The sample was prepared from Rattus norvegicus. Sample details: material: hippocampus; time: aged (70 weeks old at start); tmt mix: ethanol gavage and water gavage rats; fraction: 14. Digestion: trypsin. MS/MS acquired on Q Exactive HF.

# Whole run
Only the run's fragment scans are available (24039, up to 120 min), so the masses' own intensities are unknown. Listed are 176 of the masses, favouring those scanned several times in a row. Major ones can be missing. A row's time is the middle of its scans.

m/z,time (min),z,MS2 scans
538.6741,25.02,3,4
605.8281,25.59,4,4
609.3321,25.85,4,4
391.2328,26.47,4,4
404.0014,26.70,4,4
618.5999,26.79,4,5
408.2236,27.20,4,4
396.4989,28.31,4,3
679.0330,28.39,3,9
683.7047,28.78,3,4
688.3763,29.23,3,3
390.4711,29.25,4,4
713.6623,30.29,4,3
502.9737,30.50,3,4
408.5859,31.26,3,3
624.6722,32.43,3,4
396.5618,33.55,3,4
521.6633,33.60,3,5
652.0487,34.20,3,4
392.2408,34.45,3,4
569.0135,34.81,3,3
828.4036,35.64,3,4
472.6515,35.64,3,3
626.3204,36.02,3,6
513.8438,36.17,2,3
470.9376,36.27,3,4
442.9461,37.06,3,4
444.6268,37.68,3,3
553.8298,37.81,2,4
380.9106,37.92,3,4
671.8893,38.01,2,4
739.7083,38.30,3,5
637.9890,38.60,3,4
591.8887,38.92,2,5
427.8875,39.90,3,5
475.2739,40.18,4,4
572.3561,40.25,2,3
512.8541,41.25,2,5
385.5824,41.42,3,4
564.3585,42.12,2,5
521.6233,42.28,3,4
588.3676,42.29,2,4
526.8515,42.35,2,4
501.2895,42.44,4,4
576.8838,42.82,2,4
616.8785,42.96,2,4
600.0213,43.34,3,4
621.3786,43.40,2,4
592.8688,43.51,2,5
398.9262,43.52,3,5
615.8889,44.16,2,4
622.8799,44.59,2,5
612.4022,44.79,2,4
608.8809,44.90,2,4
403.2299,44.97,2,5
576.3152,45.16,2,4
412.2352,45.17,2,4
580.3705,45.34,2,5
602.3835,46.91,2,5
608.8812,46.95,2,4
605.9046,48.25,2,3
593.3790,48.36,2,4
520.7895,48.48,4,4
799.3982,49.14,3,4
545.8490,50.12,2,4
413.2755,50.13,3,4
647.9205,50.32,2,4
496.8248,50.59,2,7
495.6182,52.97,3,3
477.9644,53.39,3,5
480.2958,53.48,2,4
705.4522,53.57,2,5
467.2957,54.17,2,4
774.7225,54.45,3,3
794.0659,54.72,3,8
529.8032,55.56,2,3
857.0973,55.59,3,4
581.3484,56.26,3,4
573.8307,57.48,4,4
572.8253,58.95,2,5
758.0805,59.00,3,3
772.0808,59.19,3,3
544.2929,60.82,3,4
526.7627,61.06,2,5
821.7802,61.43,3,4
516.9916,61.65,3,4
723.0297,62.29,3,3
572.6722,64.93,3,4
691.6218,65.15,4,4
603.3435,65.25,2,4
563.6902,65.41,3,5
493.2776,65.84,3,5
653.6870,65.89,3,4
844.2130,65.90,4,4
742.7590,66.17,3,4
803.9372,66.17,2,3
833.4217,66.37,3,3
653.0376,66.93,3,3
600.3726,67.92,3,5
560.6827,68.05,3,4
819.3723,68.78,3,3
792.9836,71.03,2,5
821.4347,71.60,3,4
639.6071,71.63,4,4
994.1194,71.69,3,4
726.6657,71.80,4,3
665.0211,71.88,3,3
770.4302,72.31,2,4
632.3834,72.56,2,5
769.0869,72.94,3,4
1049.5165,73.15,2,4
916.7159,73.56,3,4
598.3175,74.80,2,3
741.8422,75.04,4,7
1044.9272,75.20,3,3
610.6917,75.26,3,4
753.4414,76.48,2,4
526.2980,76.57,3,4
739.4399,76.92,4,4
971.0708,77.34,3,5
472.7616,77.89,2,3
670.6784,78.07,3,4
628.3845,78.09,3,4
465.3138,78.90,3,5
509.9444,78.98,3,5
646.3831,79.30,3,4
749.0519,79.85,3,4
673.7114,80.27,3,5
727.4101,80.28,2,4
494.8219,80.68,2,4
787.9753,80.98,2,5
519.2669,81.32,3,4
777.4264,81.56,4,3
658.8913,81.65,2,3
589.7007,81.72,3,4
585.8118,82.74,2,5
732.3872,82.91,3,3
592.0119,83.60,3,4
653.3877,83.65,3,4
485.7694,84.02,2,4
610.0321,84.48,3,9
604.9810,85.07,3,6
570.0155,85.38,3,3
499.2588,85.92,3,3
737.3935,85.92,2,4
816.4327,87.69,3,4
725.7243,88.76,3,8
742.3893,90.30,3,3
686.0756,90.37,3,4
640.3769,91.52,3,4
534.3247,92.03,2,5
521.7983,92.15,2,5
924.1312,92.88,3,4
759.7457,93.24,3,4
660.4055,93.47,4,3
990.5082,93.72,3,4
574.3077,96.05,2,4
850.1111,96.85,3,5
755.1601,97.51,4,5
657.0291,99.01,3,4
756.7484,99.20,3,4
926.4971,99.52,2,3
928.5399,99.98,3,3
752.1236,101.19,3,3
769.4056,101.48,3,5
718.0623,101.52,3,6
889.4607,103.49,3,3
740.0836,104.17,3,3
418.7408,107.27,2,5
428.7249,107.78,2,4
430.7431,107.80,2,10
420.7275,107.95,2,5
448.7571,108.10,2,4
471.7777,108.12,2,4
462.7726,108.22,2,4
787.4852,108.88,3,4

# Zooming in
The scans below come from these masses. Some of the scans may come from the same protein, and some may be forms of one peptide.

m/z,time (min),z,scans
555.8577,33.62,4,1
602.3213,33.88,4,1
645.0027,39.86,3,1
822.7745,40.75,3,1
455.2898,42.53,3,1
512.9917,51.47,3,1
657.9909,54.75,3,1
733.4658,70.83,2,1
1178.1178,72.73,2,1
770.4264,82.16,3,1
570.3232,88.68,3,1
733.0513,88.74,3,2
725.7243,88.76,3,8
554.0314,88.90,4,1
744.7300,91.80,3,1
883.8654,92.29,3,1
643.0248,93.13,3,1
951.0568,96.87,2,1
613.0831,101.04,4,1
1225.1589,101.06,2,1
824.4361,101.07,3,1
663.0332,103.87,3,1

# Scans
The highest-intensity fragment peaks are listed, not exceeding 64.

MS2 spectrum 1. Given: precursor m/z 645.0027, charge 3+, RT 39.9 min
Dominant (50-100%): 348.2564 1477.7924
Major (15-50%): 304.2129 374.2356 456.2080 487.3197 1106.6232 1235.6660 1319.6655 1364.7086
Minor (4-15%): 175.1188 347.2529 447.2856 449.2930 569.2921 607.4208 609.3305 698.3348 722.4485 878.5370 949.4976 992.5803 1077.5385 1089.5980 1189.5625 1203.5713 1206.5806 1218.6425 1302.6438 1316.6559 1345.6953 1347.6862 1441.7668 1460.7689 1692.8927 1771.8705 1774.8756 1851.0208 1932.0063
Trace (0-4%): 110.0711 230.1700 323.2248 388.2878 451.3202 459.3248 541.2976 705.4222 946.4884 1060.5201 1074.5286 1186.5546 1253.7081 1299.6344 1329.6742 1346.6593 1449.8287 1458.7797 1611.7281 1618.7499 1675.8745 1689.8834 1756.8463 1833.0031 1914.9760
Candidate: (tmtpro)-C(triox)LEENNGVDK(tmtpro)R [likely, 70%]; (tmtpro)-C(triox)IEENNGVDK(tmtpro)R [long shot, 15%]
Fragment assignments (best match):
- y1, 175.1188
- y2, 607.4208
- y2^2, 304.2129
- y3, 722.4485
- y5, 878.5370
- y6, 992.5803
- y7, 1106.6232
- y8, 1235.6660
- y9, 1364.7086
- y10, 1477.7924
- b1, 456.2080
- b2, 569.2921
- b3, 698.3348
- y3-NH3, 705.4222
- y7-NH3, 1089.5980
- y8-NH3, 1218.6425
- y8-H2O^2, 609.3305
- y9-NH3, 1347.6862
- y10-NH3, 1460.7689
- a2, 541.2976

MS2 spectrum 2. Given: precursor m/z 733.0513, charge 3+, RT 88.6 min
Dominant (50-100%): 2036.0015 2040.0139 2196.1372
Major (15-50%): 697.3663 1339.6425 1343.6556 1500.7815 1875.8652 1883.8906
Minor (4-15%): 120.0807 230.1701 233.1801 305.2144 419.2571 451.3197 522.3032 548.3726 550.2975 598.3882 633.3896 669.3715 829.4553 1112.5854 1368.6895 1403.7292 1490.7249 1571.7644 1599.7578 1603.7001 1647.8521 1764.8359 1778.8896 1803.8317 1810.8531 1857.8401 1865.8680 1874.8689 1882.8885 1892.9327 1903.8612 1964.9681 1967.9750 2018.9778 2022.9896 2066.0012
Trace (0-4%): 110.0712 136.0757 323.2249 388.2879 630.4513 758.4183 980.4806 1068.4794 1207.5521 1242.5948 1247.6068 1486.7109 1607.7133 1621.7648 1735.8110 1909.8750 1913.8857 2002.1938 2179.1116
Candidate: (tmtpro)-NMFPPNLVEAC(cam)FK(tmtpro), carrying a sodium ion in place of a proton (+21.982 Da) at an undetermined site [very likely, 90%]
Fragment assignments:
- y1, 451.3197
- y2, 598.3882
- y3, 758.4183
- y4, 829.4553
- y5, 980.4806
- y9, 1403.7292
- y10, 1500.7815
- y11, 1647.8521
- y12, 1778.8896
- b1, 419.2571
- b2, 550.2975
- b3, 697.3663
- b9, 1368.6895
- b11, 1599.7578
- a2, 522.3032
- a3, 669.3715
- a11, 1571.7644
- immonium F, 120.0807
- tag ion, 305.2144

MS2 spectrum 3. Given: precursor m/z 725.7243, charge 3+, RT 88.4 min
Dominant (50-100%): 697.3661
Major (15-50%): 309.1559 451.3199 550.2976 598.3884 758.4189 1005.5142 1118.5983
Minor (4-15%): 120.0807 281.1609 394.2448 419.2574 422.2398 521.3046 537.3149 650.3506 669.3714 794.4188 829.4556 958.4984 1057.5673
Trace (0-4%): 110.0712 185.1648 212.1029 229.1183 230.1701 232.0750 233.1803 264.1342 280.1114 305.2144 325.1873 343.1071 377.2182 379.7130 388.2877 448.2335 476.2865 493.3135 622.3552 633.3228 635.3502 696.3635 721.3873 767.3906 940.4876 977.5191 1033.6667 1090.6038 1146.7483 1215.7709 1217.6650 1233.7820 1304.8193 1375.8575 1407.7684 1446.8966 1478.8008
Against scan 2, the neutral mass is about 21.98 Da lighter. The peaks in common include scan 2's b1, b2, b3, y1, y2, y3 and y4. Moved by the same mass: scan 2's y5 to 958.4984, y10 to 1478.8008.
Candidate: (tmtpro)-NMFPPNLVEAC(cam)FK(tmtpro) [near certain, 99%]
Fragment assignments:
- y1, 451.3199
- y2, 598.3884
- y3, 758.4189
- y3^2, 379.7130
- y4, 829.4556
- y5, 958.4984
- y6, 1057.5673
- y10, 1478.8008
- b1, 419.2574
- b2, 550.2976
- b3, 697.3661
- b4, 794.4188
- b6, 1005.5142
- b7, 1118.5983
- b8, 1217.6650
- y5-H2O, 940.4876
- a3, 669.3714
- a6, 977.5191
- a7, 1090.6038
- internal PN, 212.1029
- internal VE, 229.1183
- internal AC(cam), 232.0750
- internal PPN, 309.1559
- internal PNL, 325.1873
- internal PPNL, 422.2398
- internal PPNLV, 521.3046
- internal PPNLVE, 650.3506
- immonium F, 120.0807
- tag ion, 305.2144

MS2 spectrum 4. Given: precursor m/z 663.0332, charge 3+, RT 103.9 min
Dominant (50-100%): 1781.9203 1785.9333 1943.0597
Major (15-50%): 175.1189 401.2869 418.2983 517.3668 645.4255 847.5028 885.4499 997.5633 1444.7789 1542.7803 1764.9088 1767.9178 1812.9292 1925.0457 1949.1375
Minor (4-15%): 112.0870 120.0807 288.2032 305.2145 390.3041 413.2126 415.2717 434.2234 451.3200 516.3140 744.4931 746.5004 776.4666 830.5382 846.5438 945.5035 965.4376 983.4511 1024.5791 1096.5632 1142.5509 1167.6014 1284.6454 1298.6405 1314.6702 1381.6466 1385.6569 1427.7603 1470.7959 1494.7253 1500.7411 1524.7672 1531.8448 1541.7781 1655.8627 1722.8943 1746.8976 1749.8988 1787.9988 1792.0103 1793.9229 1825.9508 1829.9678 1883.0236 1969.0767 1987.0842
Candidate: (tmtpro)-IVQVTAADAFLDLIR, carrying a calcium ion in place of two protons (+37.947 Da) at an undetermined site [very likely, 90%]
Fragment assignments:
- y1, 175.1189
- y2, 288.2032
- y3, 401.2869
- y4, 516.3140
- y6, 776.4666
- y7, 847.5028
- y10, 1142.5509
- b1, 418.2983
- b2, 517.3668
- b3, 645.4255
- b4, 744.4931
- y8-NH3, 983.4511
- a1, 390.3041
- prec, 1987.0842
- immonium R-NH3, 112.0870
- immonium F, 120.0807
- tag ion, 305.2145

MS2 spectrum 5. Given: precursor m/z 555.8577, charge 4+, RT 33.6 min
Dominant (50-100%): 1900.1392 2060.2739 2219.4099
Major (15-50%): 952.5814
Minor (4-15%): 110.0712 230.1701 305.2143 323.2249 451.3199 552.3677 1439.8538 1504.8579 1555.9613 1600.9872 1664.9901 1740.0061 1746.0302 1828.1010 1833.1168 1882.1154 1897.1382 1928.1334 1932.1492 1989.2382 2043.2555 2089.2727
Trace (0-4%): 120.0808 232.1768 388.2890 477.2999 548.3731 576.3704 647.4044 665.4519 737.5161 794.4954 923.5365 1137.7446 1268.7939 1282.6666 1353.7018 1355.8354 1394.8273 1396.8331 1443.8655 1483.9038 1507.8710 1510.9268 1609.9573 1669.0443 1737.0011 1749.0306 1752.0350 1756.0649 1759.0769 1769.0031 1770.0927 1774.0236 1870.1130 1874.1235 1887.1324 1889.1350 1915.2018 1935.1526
Candidate: (tmtpro)-K(tmtpro)QK(tmtpro)EEITK(tmtpro) [very likely, 90%]
Fragment assignments:
- y1, 451.3199
- y2, 552.3677
- y3, 665.4519
- y4, 794.4954
- y5, 923.5365
- y6, 1355.8354
- y7, 1483.9038
- b1, 737.5161
- b5, 1555.9613
- b6, 1669.0443
- b7, 1770.0927
- tag ion, 305.2143

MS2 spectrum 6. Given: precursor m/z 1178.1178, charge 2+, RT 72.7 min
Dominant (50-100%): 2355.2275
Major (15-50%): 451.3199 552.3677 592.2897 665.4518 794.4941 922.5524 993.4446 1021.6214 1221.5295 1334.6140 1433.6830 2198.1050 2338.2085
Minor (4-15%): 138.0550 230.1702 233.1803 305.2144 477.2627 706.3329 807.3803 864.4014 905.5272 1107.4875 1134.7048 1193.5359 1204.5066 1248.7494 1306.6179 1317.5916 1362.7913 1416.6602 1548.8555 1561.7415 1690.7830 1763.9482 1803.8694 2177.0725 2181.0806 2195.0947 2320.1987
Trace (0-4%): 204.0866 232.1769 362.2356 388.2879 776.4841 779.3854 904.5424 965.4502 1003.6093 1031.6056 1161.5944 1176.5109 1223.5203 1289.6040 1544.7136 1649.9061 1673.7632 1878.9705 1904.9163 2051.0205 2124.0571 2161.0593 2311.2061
Candidate: (tmtpro)-GDDNTGENNIVQELTK(tmtpro) [near certain, 99%]
Fragment assignments:
- y1, 451.3199
- y2, 552.3677
- y3, 665.4518
- y4, 794.4941
- y5, 922.5524
- y6, 1021.6214
- y7, 1134.7048
- y8, 1248.7494
- y9, 1362.7913
- y11, 1548.8555
- y12, 1649.9061
- y13, 1763.9482
- y14, 1878.9705
- b1, 362.2356
- b2, 477.2627
- b3, 592.2897
- b4, 706.3329
- b5, 807.3803
- b6, 864.4014
- b7, 993.4446
- b8, 1107.4875
- b9, 1221.5295
- b10, 1334.6140
- b11, 1433.6830
- b12, 1561.7415
- b13, 1690.7830
- b14, 1803.8694
- b15, 1904.9163
- y4-H2O, 776.4841
- y5-H2O, 904.5424
- y5-NH3, 905.5272
- y6-H2O, 1003.6093
- b9-NH3, 1204.5066
- b10-NH3, 1317.5916
- b11-NH3, 1416.6602
- b12-NH3, 1544.7136
- b13-NH3, 1673.7632
- a5, 779.3854
- a7, 965.4502
- a9, 1193.5359
- a10, 1306.6179
- prec, 2355.2275
- tag ion, 305.2144

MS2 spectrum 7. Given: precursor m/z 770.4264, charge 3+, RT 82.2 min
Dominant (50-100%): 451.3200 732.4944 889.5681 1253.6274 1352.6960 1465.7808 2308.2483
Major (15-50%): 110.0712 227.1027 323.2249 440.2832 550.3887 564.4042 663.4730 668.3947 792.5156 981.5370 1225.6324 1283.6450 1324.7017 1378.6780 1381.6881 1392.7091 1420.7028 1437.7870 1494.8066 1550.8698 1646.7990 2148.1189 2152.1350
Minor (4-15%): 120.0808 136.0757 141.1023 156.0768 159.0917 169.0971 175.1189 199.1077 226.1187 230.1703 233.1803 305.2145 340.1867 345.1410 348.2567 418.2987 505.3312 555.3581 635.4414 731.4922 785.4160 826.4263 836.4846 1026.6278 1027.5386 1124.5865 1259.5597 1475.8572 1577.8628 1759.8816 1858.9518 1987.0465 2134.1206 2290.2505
Candidate: (tmtpro)-TGGEIASTFDHPELVK(tmtpro) [very likely, 85%]
Fragment assignments:
- y1, 451.3200
- y2, 550.3887
- y3, 663.4730
- y4, 792.5156
- y5, 889.5681
- y6, 1026.6278
- b10, 1283.6450
- b11, 1420.7028
- b13, 1646.7990
- b14, 1759.8816
- b15, 1858.9518
- a11, 1392.7091
- internal PEL, 340.1867
- immonium H, 110.0712
- immonium F, 120.0808
- tag ion, 305.2145

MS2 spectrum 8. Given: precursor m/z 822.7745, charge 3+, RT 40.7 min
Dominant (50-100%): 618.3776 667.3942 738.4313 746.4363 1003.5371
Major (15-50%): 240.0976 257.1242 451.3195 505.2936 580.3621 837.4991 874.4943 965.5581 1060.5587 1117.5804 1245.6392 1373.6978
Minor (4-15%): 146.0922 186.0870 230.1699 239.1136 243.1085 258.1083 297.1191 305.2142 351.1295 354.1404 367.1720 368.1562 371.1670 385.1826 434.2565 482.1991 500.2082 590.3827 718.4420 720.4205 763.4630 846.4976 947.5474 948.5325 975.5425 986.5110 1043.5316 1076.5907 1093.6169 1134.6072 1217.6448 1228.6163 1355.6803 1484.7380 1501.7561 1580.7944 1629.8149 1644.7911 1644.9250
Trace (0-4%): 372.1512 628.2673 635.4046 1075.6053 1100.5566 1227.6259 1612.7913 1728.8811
Candidate: (tmtpro)-EALQQEGGQQQQVASEK(tmtpro) [near certain, 99%]
Fragment assignments:
- y1, 451.3195
- y2, 580.3621
- y3, 667.3942
- y4, 738.4313
- y5, 837.4991
- y6, 965.5581
- y7, 1093.6169
- b1, 434.2565
- b2, 505.2936
- b3, 618.3776
- b4, 746.4363
- b5, 874.4943
- b6, 1003.5371
- b7, 1060.5587
- b8, 1117.5804
- b9, 1245.6392
- b10, 1373.6978
- b11, 1501.7561
- b12, 1629.8149
- b13, 1728.8811
- y4-H2O, 720.4205
- y6-H2O, 947.5474
- y6-NH3, 948.5325
- y7-H2O, 1075.6053
- y7-NH3, 1076.5907
- b6-NH3, 986.5110
- b7-NH3, 1043.5316
- b8-NH3, 1100.5566
- b9-H2O, 1227.6259
- b9-NH3, 1228.6163
- b10-H2O, 1355.6803
- b11-NH3, 1484.7380
- b12-NH3, 1612.7913
- a3, 590.3827
- a4, 718.4420
- a5, 846.4976
- a6, 975.5425
- a9, 1217.6448
- internal GQ, 186.0870
- internal QE-H2O, 240.0976
- internal GGQ, 243.1085
- internal QQ, 257.1242
- internal QE, 258.1083
- internal GGQQ, 371.1670
- internal QEGG, 372.1512
- internal QQQ, 385.1826
- tag ion, 305.2142

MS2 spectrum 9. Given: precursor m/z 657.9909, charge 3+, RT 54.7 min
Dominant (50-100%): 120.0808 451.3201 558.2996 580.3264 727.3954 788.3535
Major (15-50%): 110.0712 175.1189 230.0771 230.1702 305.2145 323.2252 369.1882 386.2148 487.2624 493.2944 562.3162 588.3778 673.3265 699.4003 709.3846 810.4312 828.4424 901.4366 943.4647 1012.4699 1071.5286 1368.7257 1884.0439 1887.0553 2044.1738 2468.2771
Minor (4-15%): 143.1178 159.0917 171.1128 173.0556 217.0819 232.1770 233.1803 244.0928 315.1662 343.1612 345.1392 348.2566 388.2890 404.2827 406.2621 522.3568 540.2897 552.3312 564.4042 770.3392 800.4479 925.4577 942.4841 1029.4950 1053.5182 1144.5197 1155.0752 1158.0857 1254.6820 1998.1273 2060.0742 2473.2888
Candidate: (tmtpro)-TSSFTDQLDDATPNR [near certain, 99%]
Fragment assignments:
- y1, 175.1189
- y3, 386.2148
- y4, 487.2624
- y5, 558.2996
- y6, 673.3265
- y7, 788.3535
- y8, 901.4366
- y9, 1029.4950
- y10, 1144.5197
- b1, 406.2621
- b2, 493.2944
- b3, 580.3264
- b4, 727.3954
- b5, 828.4424
- b6, 943.4647
- b7, 1071.5286
- y3-NH3, 369.1882
- y5-H2O, 540.2897
- y7-H2O, 770.3392
- y9-NH3, 1012.4699
- b3-H2O, 562.3162
- b4-H2O, 709.3846
- b5-H2O, 810.4312
- b6-H2O, 925.4577
- b7-H2O, 1053.5182
- a3, 552.3312
- a4, 699.4003
- a5, 800.4479
- internal TD, 217.0819
- internal DQ, 244.0928
- internal TDQ, 345.1392
- immonium F, 120.0808
- tag ion, 305.2145

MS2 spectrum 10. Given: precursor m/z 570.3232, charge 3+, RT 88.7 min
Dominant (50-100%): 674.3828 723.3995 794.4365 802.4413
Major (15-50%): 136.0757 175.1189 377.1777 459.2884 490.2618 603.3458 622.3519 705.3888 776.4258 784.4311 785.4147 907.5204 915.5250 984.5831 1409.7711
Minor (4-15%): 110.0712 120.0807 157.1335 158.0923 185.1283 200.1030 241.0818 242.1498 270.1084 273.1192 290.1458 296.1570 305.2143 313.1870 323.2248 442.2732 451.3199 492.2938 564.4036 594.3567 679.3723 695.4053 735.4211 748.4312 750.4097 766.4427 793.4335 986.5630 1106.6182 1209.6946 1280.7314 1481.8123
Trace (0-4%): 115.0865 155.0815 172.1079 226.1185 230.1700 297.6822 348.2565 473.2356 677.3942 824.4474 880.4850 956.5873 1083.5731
Candidate: (tmtpro)-PGYTAIQALLSDR [near certain, 99%]
Fragment assignments:
- y1, 175.1189
- y2, 290.1458
- y3, 377.1777
- y4, 490.2618
- y5, 603.3458
- y6, 674.3828
- y7, 802.4413
- y8, 915.5250
- y9, 986.5630
- b2, 459.2884
- b3, 622.3519
- b4, 723.3995
- b5, 794.4365
- b6, 907.5204
- b8, 1106.6182
- y1-NH3, 158.0923
- y2-NH3, 273.1192
- y4-NH3, 473.2356
- y7-H2O, 784.4311
- y7-NH3, 785.4147
- b4-H2O, 705.3888
- b5-H2O, 776.4258
- a3, 594.3567
- a4, 695.4053
- a5, 766.4427
- internal AI-CO, 157.1335
- internal QA-CO, 172.1079
- internal AI, 185.1283
- internal QA, 200.1030
- internal IQ, 242.1498
- internal AIQ, 313.1870
- immonium Y, 136.0757
- tag ion, 305.2143

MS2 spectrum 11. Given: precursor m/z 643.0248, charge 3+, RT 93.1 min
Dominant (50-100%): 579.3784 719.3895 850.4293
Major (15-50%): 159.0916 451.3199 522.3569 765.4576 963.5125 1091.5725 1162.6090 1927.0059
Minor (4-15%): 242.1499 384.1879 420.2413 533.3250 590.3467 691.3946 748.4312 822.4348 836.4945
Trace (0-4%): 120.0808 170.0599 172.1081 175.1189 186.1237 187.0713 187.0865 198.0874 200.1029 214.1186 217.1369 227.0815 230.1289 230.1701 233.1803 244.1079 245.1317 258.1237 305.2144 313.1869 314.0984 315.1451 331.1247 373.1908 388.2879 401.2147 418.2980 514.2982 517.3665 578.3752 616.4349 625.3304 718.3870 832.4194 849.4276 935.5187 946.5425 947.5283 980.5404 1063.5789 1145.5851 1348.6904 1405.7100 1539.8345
Candidate: (tmtpro)-DLGEMLQAWGAK(tmtpro) [near certain, 99%]
Fragment assignments:
- y1, 451.3199
- y2, 522.3569
- y3, 579.3784
- y4, 765.4576
- y5, 836.4945
- b1, 420.2413
- b2, 533.3250
- b3, 590.3467
- b4, 719.3895
- b5, 850.4293
- b6, 963.5125
- b7, 1091.5725
- b8, 1162.6090
- b9, 1348.6904
- b10, 1405.7100
- y4-NH3, 748.4312
- y6-NH3, 947.5283
- b5-H2O, 832.4194
- b8-NH3, 1145.5851
- a4, 691.3946
- a5, 822.4348
- a6, 935.5187
- a7, 1063.5789
- internal QA-CO, 172.1081
- internal GE, 187.0713
- internal QA, 200.1029
- internal ML-CO, 217.1369
- internal AW-CO, 230.1289
- internal LQ, 242.1499
- internal WG, 244.1079
- internal ML, 245.1317
- internal AW, 258.1237
- internal LQA, 313.1869
- internal AWG, 315.1451
- internal MLQ, 373.1908
- immonium W, 159.0916
- tag ion, 305.2144

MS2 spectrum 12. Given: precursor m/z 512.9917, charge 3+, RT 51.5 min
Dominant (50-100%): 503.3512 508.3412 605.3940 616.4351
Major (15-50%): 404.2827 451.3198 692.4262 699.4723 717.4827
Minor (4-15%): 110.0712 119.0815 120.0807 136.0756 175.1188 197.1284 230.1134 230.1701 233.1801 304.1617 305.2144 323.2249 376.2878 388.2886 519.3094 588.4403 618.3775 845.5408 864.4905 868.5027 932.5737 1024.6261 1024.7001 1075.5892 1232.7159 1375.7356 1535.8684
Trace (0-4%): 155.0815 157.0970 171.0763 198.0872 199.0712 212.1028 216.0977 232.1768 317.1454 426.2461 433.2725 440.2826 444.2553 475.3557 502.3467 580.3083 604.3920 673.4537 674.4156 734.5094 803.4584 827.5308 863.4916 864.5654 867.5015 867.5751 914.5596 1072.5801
Candidate: (tmtpro)-VVITQSPGK(tmtpro) [near certain, 99%]
Fragment assignments:
- y1, 451.3198
- y2, 508.3412
- y3, 605.3940
- y4, 692.4262
- b1, 404.2827
- b2, 503.3512
- b3, 616.4351
- b4, 717.4827
- b5, 845.5408
- b6, 932.5737
- y4-H2O, 674.4156
- y5-NH3, 803.4584
- b4-H2O, 699.4723
- b5-H2O, 827.5308
- b6-H2O, 914.5596
- a1, 376.2878
- a2, 475.3557
- a3, 588.4403
- internal PG, 155.0815
- internal QS-H2O, 198.0872
- internal TQ-H2O, 212.1028
- internal QS, 216.0977
- internal TQ, 230.1134
- internal TQS, 317.1454
- tag ion, 305.2144

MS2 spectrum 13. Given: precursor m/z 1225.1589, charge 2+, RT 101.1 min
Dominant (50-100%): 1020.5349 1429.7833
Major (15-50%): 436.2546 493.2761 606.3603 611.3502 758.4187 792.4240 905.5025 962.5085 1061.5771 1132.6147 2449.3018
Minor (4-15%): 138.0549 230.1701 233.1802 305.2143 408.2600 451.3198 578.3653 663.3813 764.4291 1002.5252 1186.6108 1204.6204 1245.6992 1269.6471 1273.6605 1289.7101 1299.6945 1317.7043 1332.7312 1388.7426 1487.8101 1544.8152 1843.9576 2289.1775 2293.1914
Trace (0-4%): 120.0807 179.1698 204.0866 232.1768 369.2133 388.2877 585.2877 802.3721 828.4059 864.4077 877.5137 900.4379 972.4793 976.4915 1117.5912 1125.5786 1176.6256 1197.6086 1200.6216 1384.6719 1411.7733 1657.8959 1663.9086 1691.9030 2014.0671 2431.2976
Candidate: (tmtpro)-MGIGELDPSIAVGFFC(cam)K(tmtpro) [near certain, 99%]
Fragment assignments:
- y1, 451.3198
- y2, 611.3502
- y3, 758.4187
- y5, 962.5085
- y6, 1061.5771
- y7, 1132.6147
- y8, 1245.6992
- y9, 1332.7312
- y10, 1429.7833
- y12, 1657.8959
- y14, 1843.9576
- y16, 2014.0671
- b1, 436.2546
- b2, 493.2761
- b3, 606.3603
- b4, 663.3813
- b5, 792.4240
- b6, 905.5025
- b7, 1020.5349
- b8, 1117.5912
- b9, 1204.6204
- b10, 1317.7043
- b11, 1388.7426
- b12, 1487.8101
- b14, 1691.9030
- y10-H2O, 1411.7733
- b7-H2O, 1002.5252
- b9-H2O, 1186.6108
- b10-H2O, 1299.6945
- a1, 408.2600
- a3, 578.3653
- a5, 764.4291
- a6, 877.5137
- a9, 1176.6256
- a10, 1289.7101
- a14, 1663.9086
- prec, 2449.3018
- internal PSIA, 369.2133
- immonium F, 120.0807
- tag ion, 305.2143

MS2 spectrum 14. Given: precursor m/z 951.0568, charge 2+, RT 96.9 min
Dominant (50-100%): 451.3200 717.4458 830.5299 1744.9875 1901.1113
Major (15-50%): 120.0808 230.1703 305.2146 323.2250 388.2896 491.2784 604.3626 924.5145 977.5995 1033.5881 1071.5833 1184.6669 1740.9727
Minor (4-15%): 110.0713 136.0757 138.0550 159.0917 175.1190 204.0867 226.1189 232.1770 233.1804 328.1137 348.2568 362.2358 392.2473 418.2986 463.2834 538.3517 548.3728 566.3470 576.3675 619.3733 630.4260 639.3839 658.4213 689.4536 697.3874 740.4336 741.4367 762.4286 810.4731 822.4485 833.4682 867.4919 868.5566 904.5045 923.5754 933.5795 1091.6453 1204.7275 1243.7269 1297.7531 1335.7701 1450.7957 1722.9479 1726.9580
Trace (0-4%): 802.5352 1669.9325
Candidate: (tmtpro)-GELIIFGGLMDK(tmtpro) [near certain, 99%]
Fragment assignments:
- y1, 451.3200
- y2, 566.3470
- y3, 697.3874
- y4, 810.4731
- y5, 867.4919
- y6, 924.5145
- y7, 1071.5833
- y8, 1184.6669
- y9, 1297.7531
- b1, 362.2358
- b2, 491.2784
- b3, 604.3626
- b4, 717.4458
- b5, 830.5299
- b6, 977.5995
- b8, 1091.6453
- b9, 1204.7275
- b10, 1335.7701
- b11, 1450.7957
- a2, 463.2834
- a3, 576.3675
- a4, 689.4536
- a5, 802.5352
- prec, 1901.1113
- immonium F, 120.0808
- tag ion, 305.2146

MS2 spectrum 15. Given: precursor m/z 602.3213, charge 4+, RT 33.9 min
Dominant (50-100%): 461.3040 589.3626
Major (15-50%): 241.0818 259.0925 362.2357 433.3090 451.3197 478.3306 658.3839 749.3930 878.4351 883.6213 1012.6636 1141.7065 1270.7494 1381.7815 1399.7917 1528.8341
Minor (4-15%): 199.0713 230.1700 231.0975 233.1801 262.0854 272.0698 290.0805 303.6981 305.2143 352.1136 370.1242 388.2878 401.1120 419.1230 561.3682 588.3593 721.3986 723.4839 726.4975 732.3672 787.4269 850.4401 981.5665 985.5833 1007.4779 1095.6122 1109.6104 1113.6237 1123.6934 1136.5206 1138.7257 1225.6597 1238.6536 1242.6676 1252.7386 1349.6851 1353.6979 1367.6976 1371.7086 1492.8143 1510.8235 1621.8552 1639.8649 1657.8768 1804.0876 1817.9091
Candidate: (tmtpro)-GVQC(cam)EEEEEEK(tmtpro)K(tmtpro) [near certain, 99%]
Fragment assignments:
- y1, 451.3197
- y2, 883.6213
- y3, 1012.6636
- y4, 1141.7065
- y5, 1270.7494
- y6, 1399.7917
- y7, 1528.8341
- y8, 1657.8768
- y9, 1817.9091
- b1, 362.2357
- b2, 461.3040
- b3, 589.3626
- b4, 749.3930
- b5, 878.4351
- b6, 1007.4779
- b7, 1136.5206
- y4-H2O, 1123.6934
- y5-H2O, 1252.7386
- y6-H2O, 1381.7815
- y7-H2O, 1510.8235
- y8-H2O, 1639.8649
- b4-NH3, 732.3672
- a2, 433.3090
- a3, 561.3682
- a4, 721.3986
- a5, 850.4401
- internal EE-CO, 231.0975
- internal EE-H2O, 241.0818
- internal EE, 259.0925
- internal C(cam)E-CO, 262.0854
- internal C(cam)E-H2O, 272.0698
- internal C(cam)E, 290.0805
- internal C(cam)EE-H2O, 401.1120
- internal C(cam)EE, 419.1230
- tag ion, 305.2143

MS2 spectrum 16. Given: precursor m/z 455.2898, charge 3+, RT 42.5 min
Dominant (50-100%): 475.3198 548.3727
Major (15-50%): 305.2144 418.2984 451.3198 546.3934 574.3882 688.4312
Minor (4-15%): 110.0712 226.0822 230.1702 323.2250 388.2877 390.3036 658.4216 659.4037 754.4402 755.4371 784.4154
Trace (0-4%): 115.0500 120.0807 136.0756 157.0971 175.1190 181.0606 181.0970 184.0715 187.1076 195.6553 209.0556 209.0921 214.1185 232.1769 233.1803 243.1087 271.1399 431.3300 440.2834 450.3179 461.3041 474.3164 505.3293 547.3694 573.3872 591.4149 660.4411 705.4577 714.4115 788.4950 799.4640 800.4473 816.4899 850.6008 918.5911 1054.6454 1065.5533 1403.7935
Candidate: (tmtpro)-IGVNQPK(tmtpro) [near certain, 99%]
Fragment assignments:
- y1, 451.3198
- y2, 548.3727
- b1, 418.2984
- b2, 475.3198
- b3, 574.3882
- b4, 688.4312
- b5, 816.4899
- y3-H2O, 658.4216
- y3-NH3, 659.4037
- b5-NH3, 799.4640
- a1, 390.3036
- a3, 546.3934
- a4, 660.4411
- a5, 788.4950
- internal GV, 157.0971
- internal VN, 214.1185
- internal NQ, 243.1087
- internal GVN, 271.1399
- tag ion, 305.2144

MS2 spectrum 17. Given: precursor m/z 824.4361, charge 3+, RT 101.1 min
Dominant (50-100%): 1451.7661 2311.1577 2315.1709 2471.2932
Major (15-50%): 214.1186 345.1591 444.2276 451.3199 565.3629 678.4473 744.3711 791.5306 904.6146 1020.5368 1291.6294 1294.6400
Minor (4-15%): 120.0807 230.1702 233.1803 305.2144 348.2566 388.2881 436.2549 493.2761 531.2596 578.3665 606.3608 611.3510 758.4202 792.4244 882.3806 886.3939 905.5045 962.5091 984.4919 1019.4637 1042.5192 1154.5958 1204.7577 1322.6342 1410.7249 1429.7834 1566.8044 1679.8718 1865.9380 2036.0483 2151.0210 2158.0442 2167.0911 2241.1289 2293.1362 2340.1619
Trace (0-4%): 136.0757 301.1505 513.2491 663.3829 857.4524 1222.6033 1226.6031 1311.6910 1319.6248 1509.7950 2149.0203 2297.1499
Compared with scan 13, the neutral mass is about 21.98 Da heavier. Shared peaks include that scan's b4, b5, b6, y1, y2, y3, y5 and y10. Moved by the same mass: scan 13's b7 to 1042.5192, b9 to 1226.6031, b11 to 1410.7249, b12 to 1509.7950, y12 to 1679.8718.
Candidate: (tmtpro)-MGIGELDPSIAVGFFC(cam)K(tmtpro) with a sodium ion in place of a proton (+21.982 Da); the site is not settled [very likely, 90%]
Fragment assignments:
- y1, 451.3199
- y2, 611.3510
- y3, 758.4202
- y5, 962.5091
- y10, 1429.7834
- y12, 1679.8718
- y14, 1865.9380
- y16, 2036.0483
- b1, 436.2549
- b2, 493.2761
- b3, 606.3608
- b4, 663.3829
- b5, 792.4244
- b6, 905.5045
- b7, 1042.5192
- b9, 1226.6031
- b11, 1410.7249
- b12, 1509.7950
- b13, 1566.8044
- a3, 578.3665
- prec, 2471.2932
- immonium F, 120.0807
- tag ion, 305.2144

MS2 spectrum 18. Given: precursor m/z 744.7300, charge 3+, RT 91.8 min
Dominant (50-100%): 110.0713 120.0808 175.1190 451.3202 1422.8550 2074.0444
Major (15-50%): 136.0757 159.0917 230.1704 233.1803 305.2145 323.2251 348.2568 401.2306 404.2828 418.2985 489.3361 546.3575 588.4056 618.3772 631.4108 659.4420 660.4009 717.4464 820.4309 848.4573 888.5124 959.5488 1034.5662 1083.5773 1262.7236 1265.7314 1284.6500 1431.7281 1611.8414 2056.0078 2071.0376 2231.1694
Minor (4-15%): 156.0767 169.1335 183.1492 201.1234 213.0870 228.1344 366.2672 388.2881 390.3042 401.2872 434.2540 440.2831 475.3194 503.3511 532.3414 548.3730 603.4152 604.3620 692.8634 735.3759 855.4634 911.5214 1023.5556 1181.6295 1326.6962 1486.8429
Candidate: (tmtpro)-RQPDSYFSVLNAFLDR [very likely, 90%]
Fragment assignments:
- y1, 175.1190
- y6, 735.3759
- y7, 848.4573
- y9, 1034.5662
- y10, 1181.6295
- y12, 1431.7281
- b4^2, 401.2306
- b9^2, 692.8634
- b11, 1611.8414
- y11-H2O, 1326.6962
- immonium F, 120.0808
- immonium Y, 136.0757
- tag ion, 305.2145

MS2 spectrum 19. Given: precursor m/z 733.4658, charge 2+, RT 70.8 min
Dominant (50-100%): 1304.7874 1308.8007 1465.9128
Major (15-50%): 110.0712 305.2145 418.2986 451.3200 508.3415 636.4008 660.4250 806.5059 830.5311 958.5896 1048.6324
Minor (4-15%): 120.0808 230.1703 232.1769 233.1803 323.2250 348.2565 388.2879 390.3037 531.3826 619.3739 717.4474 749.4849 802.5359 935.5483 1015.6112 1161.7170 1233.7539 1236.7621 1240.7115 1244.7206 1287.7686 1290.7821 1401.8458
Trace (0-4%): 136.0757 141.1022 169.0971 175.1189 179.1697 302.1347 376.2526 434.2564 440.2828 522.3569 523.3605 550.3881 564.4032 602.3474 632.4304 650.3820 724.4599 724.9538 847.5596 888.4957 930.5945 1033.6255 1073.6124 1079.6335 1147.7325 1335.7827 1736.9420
Candidate: (tmtpro)-LLEGLQGK(tmtpro) [near certain, 99%]
Fragment assignments:
- y1, 451.3200
- y2, 508.3415
- y3, 636.4008
- y4, 749.4849
- y5, 806.5059
- y6, 935.5483
- y7, 1048.6324
- b1, 418.2986
- b2, 531.3826
- b3, 660.4250
- b4, 717.4474
- b5, 830.5311
- b6, 958.5896
- b7, 1015.6112
- y3-NH3, 619.3739
- a1, 390.3037
- a3, 632.4304
- a5, 802.5359
- a6, 930.5945
- prec-H2O^2, 724.4599
- prec-NH3^2, 724.9538
- tag ion, 305.2145

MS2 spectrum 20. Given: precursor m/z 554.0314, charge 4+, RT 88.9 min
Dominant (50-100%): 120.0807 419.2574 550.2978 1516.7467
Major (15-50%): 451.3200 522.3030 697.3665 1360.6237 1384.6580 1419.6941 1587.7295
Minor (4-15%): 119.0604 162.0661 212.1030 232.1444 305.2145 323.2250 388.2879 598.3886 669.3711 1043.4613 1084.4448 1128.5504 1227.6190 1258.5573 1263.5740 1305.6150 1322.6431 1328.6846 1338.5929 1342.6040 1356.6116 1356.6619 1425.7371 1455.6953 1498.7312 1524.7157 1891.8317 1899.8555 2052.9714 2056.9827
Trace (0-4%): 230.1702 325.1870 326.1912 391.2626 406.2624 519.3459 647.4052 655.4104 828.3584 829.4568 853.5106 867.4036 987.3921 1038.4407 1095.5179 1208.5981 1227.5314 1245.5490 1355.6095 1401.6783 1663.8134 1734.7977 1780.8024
Against scan 3, the neutral mass is about 37.95 Da heavier. The peaks in common include scan 3's b1, b2, b3, y1, y2 and y4. Moved by the same mass: scan 3's y6 to 1095.5179, y10 to 1516.7467.
Candidate: (tmtpro)-NMFPPNLVEAC(cam)FK(tmtpro) + a calcium ion in place of two protons (+37.947 Da) (site open) [very likely, 90%]
Fragment assignments:
- y1, 451.3200
- y2, 598.3886
- y4, 829.4568
- y6, 1095.5179
- y7, 1208.5981
- y8, 1322.6431
- y9, 1419.6941
- y10, 1516.7467
- y11, 1663.8134
- b1, 419.2574
- b2, 550.2978
- b3, 697.3665
- b9, 1384.6580
- b10, 1455.6953
- y8-NH3, 1305.6150
- y9-H2O, 1401.6783
- y10-H2O, 1498.7312
- a1, 391.2626
- a2, 522.3030
- a3, 669.3711
- a9, 1356.6619
- internal PN, 212.1030
- internal PNL, 325.1870
- immonium F, 120.0807
- tag ion, 305.2145

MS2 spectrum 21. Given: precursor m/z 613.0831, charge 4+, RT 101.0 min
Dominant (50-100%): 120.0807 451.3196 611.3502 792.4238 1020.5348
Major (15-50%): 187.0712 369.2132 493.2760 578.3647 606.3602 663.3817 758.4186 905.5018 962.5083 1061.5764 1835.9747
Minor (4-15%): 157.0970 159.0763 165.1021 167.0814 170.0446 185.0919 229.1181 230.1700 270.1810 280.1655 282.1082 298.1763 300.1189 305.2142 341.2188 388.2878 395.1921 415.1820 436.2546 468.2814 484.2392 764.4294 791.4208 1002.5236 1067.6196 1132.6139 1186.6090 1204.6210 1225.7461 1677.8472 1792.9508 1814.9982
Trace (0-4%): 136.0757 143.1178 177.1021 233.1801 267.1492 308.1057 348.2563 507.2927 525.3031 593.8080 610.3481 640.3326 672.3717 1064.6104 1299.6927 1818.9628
Same neutral mass as scan 13, at another charge and at about the same time. Shared peaks include that scan's b7, b9, y1, y2, y3, y5, y6 and y7.
Candidate: (tmtpro)-MGIGELDPSIAVGFFC(cam)K(tmtpro) [near certain, 99%]
Fragment assignments:
- y1, 451.3196
- y2, 611.3502
- y3, 758.4186
- y5, 962.5083
- y6, 1061.5764
- y7, 1132.6139
- b1, 436.2546
- b2, 493.2760
- b3, 606.3602
- b4, 663.3817
- b5, 792.4238
- b6, 905.5018
- b7, 1020.5348
- b9, 1204.6210
- b7-H2O, 1002.5236
- b9-H2O, 1186.6090
- b10-H2O, 1299.6927
- a3, 578.3647
- a5, 764.4294
- internal VG, 157.0970
- internal GE-CO, 159.0763
- internal PS-H2O, 167.0814
- internal PS, 185.0919
- internal GE, 187.0712
- internal LD, 229.1181
- internal PSI-H2O, 280.1655
- internal DPS-H2O, 282.1082
- internal PSI, 298.1763
- internal DPS, 300.1189
- internal FC(cam), 308.1057
- internal IAVG, 341.2188
- internal PSIA, 369.2132
- internal GELD, 415.1820
- internal PSIAV, 468.2814
- internal PSIAVG, 525.3031
- immonium F, 120.0807
- tag ion, 305.2142

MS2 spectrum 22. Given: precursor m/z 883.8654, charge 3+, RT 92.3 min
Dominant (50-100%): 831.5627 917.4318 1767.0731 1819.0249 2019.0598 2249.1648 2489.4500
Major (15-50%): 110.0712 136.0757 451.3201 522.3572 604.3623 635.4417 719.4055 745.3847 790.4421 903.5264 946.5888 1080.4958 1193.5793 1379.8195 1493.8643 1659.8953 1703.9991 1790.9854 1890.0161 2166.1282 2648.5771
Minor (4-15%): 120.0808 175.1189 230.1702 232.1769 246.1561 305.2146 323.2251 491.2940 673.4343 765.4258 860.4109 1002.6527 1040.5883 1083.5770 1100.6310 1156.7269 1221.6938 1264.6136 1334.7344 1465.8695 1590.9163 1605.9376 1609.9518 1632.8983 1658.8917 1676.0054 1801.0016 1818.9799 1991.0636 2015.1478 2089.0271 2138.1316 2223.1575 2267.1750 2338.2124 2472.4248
Candidate: (tmtpro)-WLDLK(tmtpro)DNPLDPVLAK(tmtpro) [near certain, 99%]
Fragment assignments:
- y1, 451.3201
- y2, 522.3572
- y3, 635.4417
- y5, 831.5627
- y6, 946.5888
- y8, 1156.7269
- b1, 491.2940
- b3, 719.4055
- b6, 1379.8195
- b7, 1493.8643
- b8, 1590.9163
- b9, 1703.9991
- b10, 1819.0249
- b12, 2015.1478
- b10-H2O, 1801.0016
- a7, 1465.8695
- a9, 1676.0054
- tag ion, 305.2146

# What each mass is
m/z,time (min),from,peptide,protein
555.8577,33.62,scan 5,(tmtpro)-K(tmtpro)QK(tmtpro)EEITK(tmtpro),Ccdc22
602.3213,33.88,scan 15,(tmtpro)-GVQC(cam)EEEEEEK(tmtpro)K(tmtpro),Gphn
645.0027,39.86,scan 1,(tmtpro)-C(triox)LEENNGVDK(tmtpro)R (I or L uncertain),Slc1a3
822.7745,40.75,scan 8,(tmtpro)-EALQQEGGQQQQVASEK(tmtpro),Golga4
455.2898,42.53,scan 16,(tmtpro)-IGVNQPK(tmtpro),Cct2
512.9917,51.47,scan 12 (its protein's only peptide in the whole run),(tmtpro)-VVITQSPGK(tmtpro),Tmem185a (rests on one peptide)
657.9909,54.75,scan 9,(tmtpro)-TSSFTDQLDDATPNR,Golga4
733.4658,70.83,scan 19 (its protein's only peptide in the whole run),(tmtpro)-LLEGLQGK(tmtpro),Herc2 (rests on one peptide)
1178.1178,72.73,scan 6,(tmtpro)-GDDNTGENNIVQELTK(tmtpro),Asap2
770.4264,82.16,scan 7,(tmtpro)-TGGEIASTFDHPELVK(tmtpro),Cct2
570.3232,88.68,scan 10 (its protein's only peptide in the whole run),(tmtpro)-PGYTAIQALLSDR,Fdxr (rests on one peptide)
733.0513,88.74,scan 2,"(tmtpro)-NMFPPNLVEAC(cam)FK(tmtpro), carrying a sodium ion in place of a proton (+21.982 Da) at an undetermined site",Slc1a3 (or a close relative)
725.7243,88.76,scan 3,(tmtpro)-NMFPPNLVEAC(cam)FK(tmtpro),Slc1a3 (or a close relative)
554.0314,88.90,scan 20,(tmtpro)-NMFPPNLVEAC(cam)FK(tmtpro) with a calcium ion in place of two protons (+37.947 Da); the site is not settled,Slc1a3 (or a close relative)
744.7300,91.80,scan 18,(tmtpro)-RQPDSYFSVLNAFLDR,Atg4b
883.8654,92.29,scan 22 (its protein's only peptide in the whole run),(tmtpro)-WLDLK(tmtpro)DNPLDPVLAK(tmtpro),Lrrc59 (rests on one peptide)
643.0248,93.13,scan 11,(tmtpro)-DLGEMLQAWGAK(tmtpro),Ccdc22
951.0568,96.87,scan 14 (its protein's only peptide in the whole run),(tmtpro)-GELIIFGGLMDK(tmtpro),Fbxo42 (rests on one peptide)
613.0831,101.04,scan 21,(tmtpro)-MGIGELDPSIAVGFFC(cam)K(tmtpro),Atg4b
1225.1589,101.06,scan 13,(tmtpro)-MGIGELDPSIAVGFFC(cam)K(tmtpro),Atg4b
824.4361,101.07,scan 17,(tmtpro)-MGIGELDPSIAVGFFC(cam)K(tmtpro) + a sodium ion in place of a proton (+21.982 Da) (site open),Atg4b
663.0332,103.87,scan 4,"(tmtpro)-IVQVTAADAFLDLIR, carrying a calcium ion in place of two protons (+37.947 Da) at an undetermined site",Slc1a3

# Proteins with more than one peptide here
- Scans 1, 2, 3, 4 and 20: 3 peptides of Excitatory amino acid transporter 1 (Slc1a3, P24942). These scans cover residues 161-188 and 375-385 of its 543 residues. 1 of the peptides could also come from a close relative.
- Scans 5 and 11: 2 peptides of Coiled-coil domain-containing protein 22 (Ccdc22, P86182). These scans cover residues 271-282 and 506-513 of its 627 residues.
- Scans 7 and 16: 2 peptides of T-complex protein 1 subunit beta (Cct2, Q5XIM9). These scans cover residues 224-230 and 327-342 of its 535 residues.
- Scans 8 and 9: 2 peptides of Golgin subfamily A member 4 (Golga4, Q5U4E6). These scans cover residues 39-53 and 1362-1378 of its 2259 residues.
- Scans 13, 17, 18 and 21: 2 peptides of Cysteine protease ATG4B (Atg4b, A0A0G2QC33). These scans cover residues 103-118 and 308-324 of its 393 residues.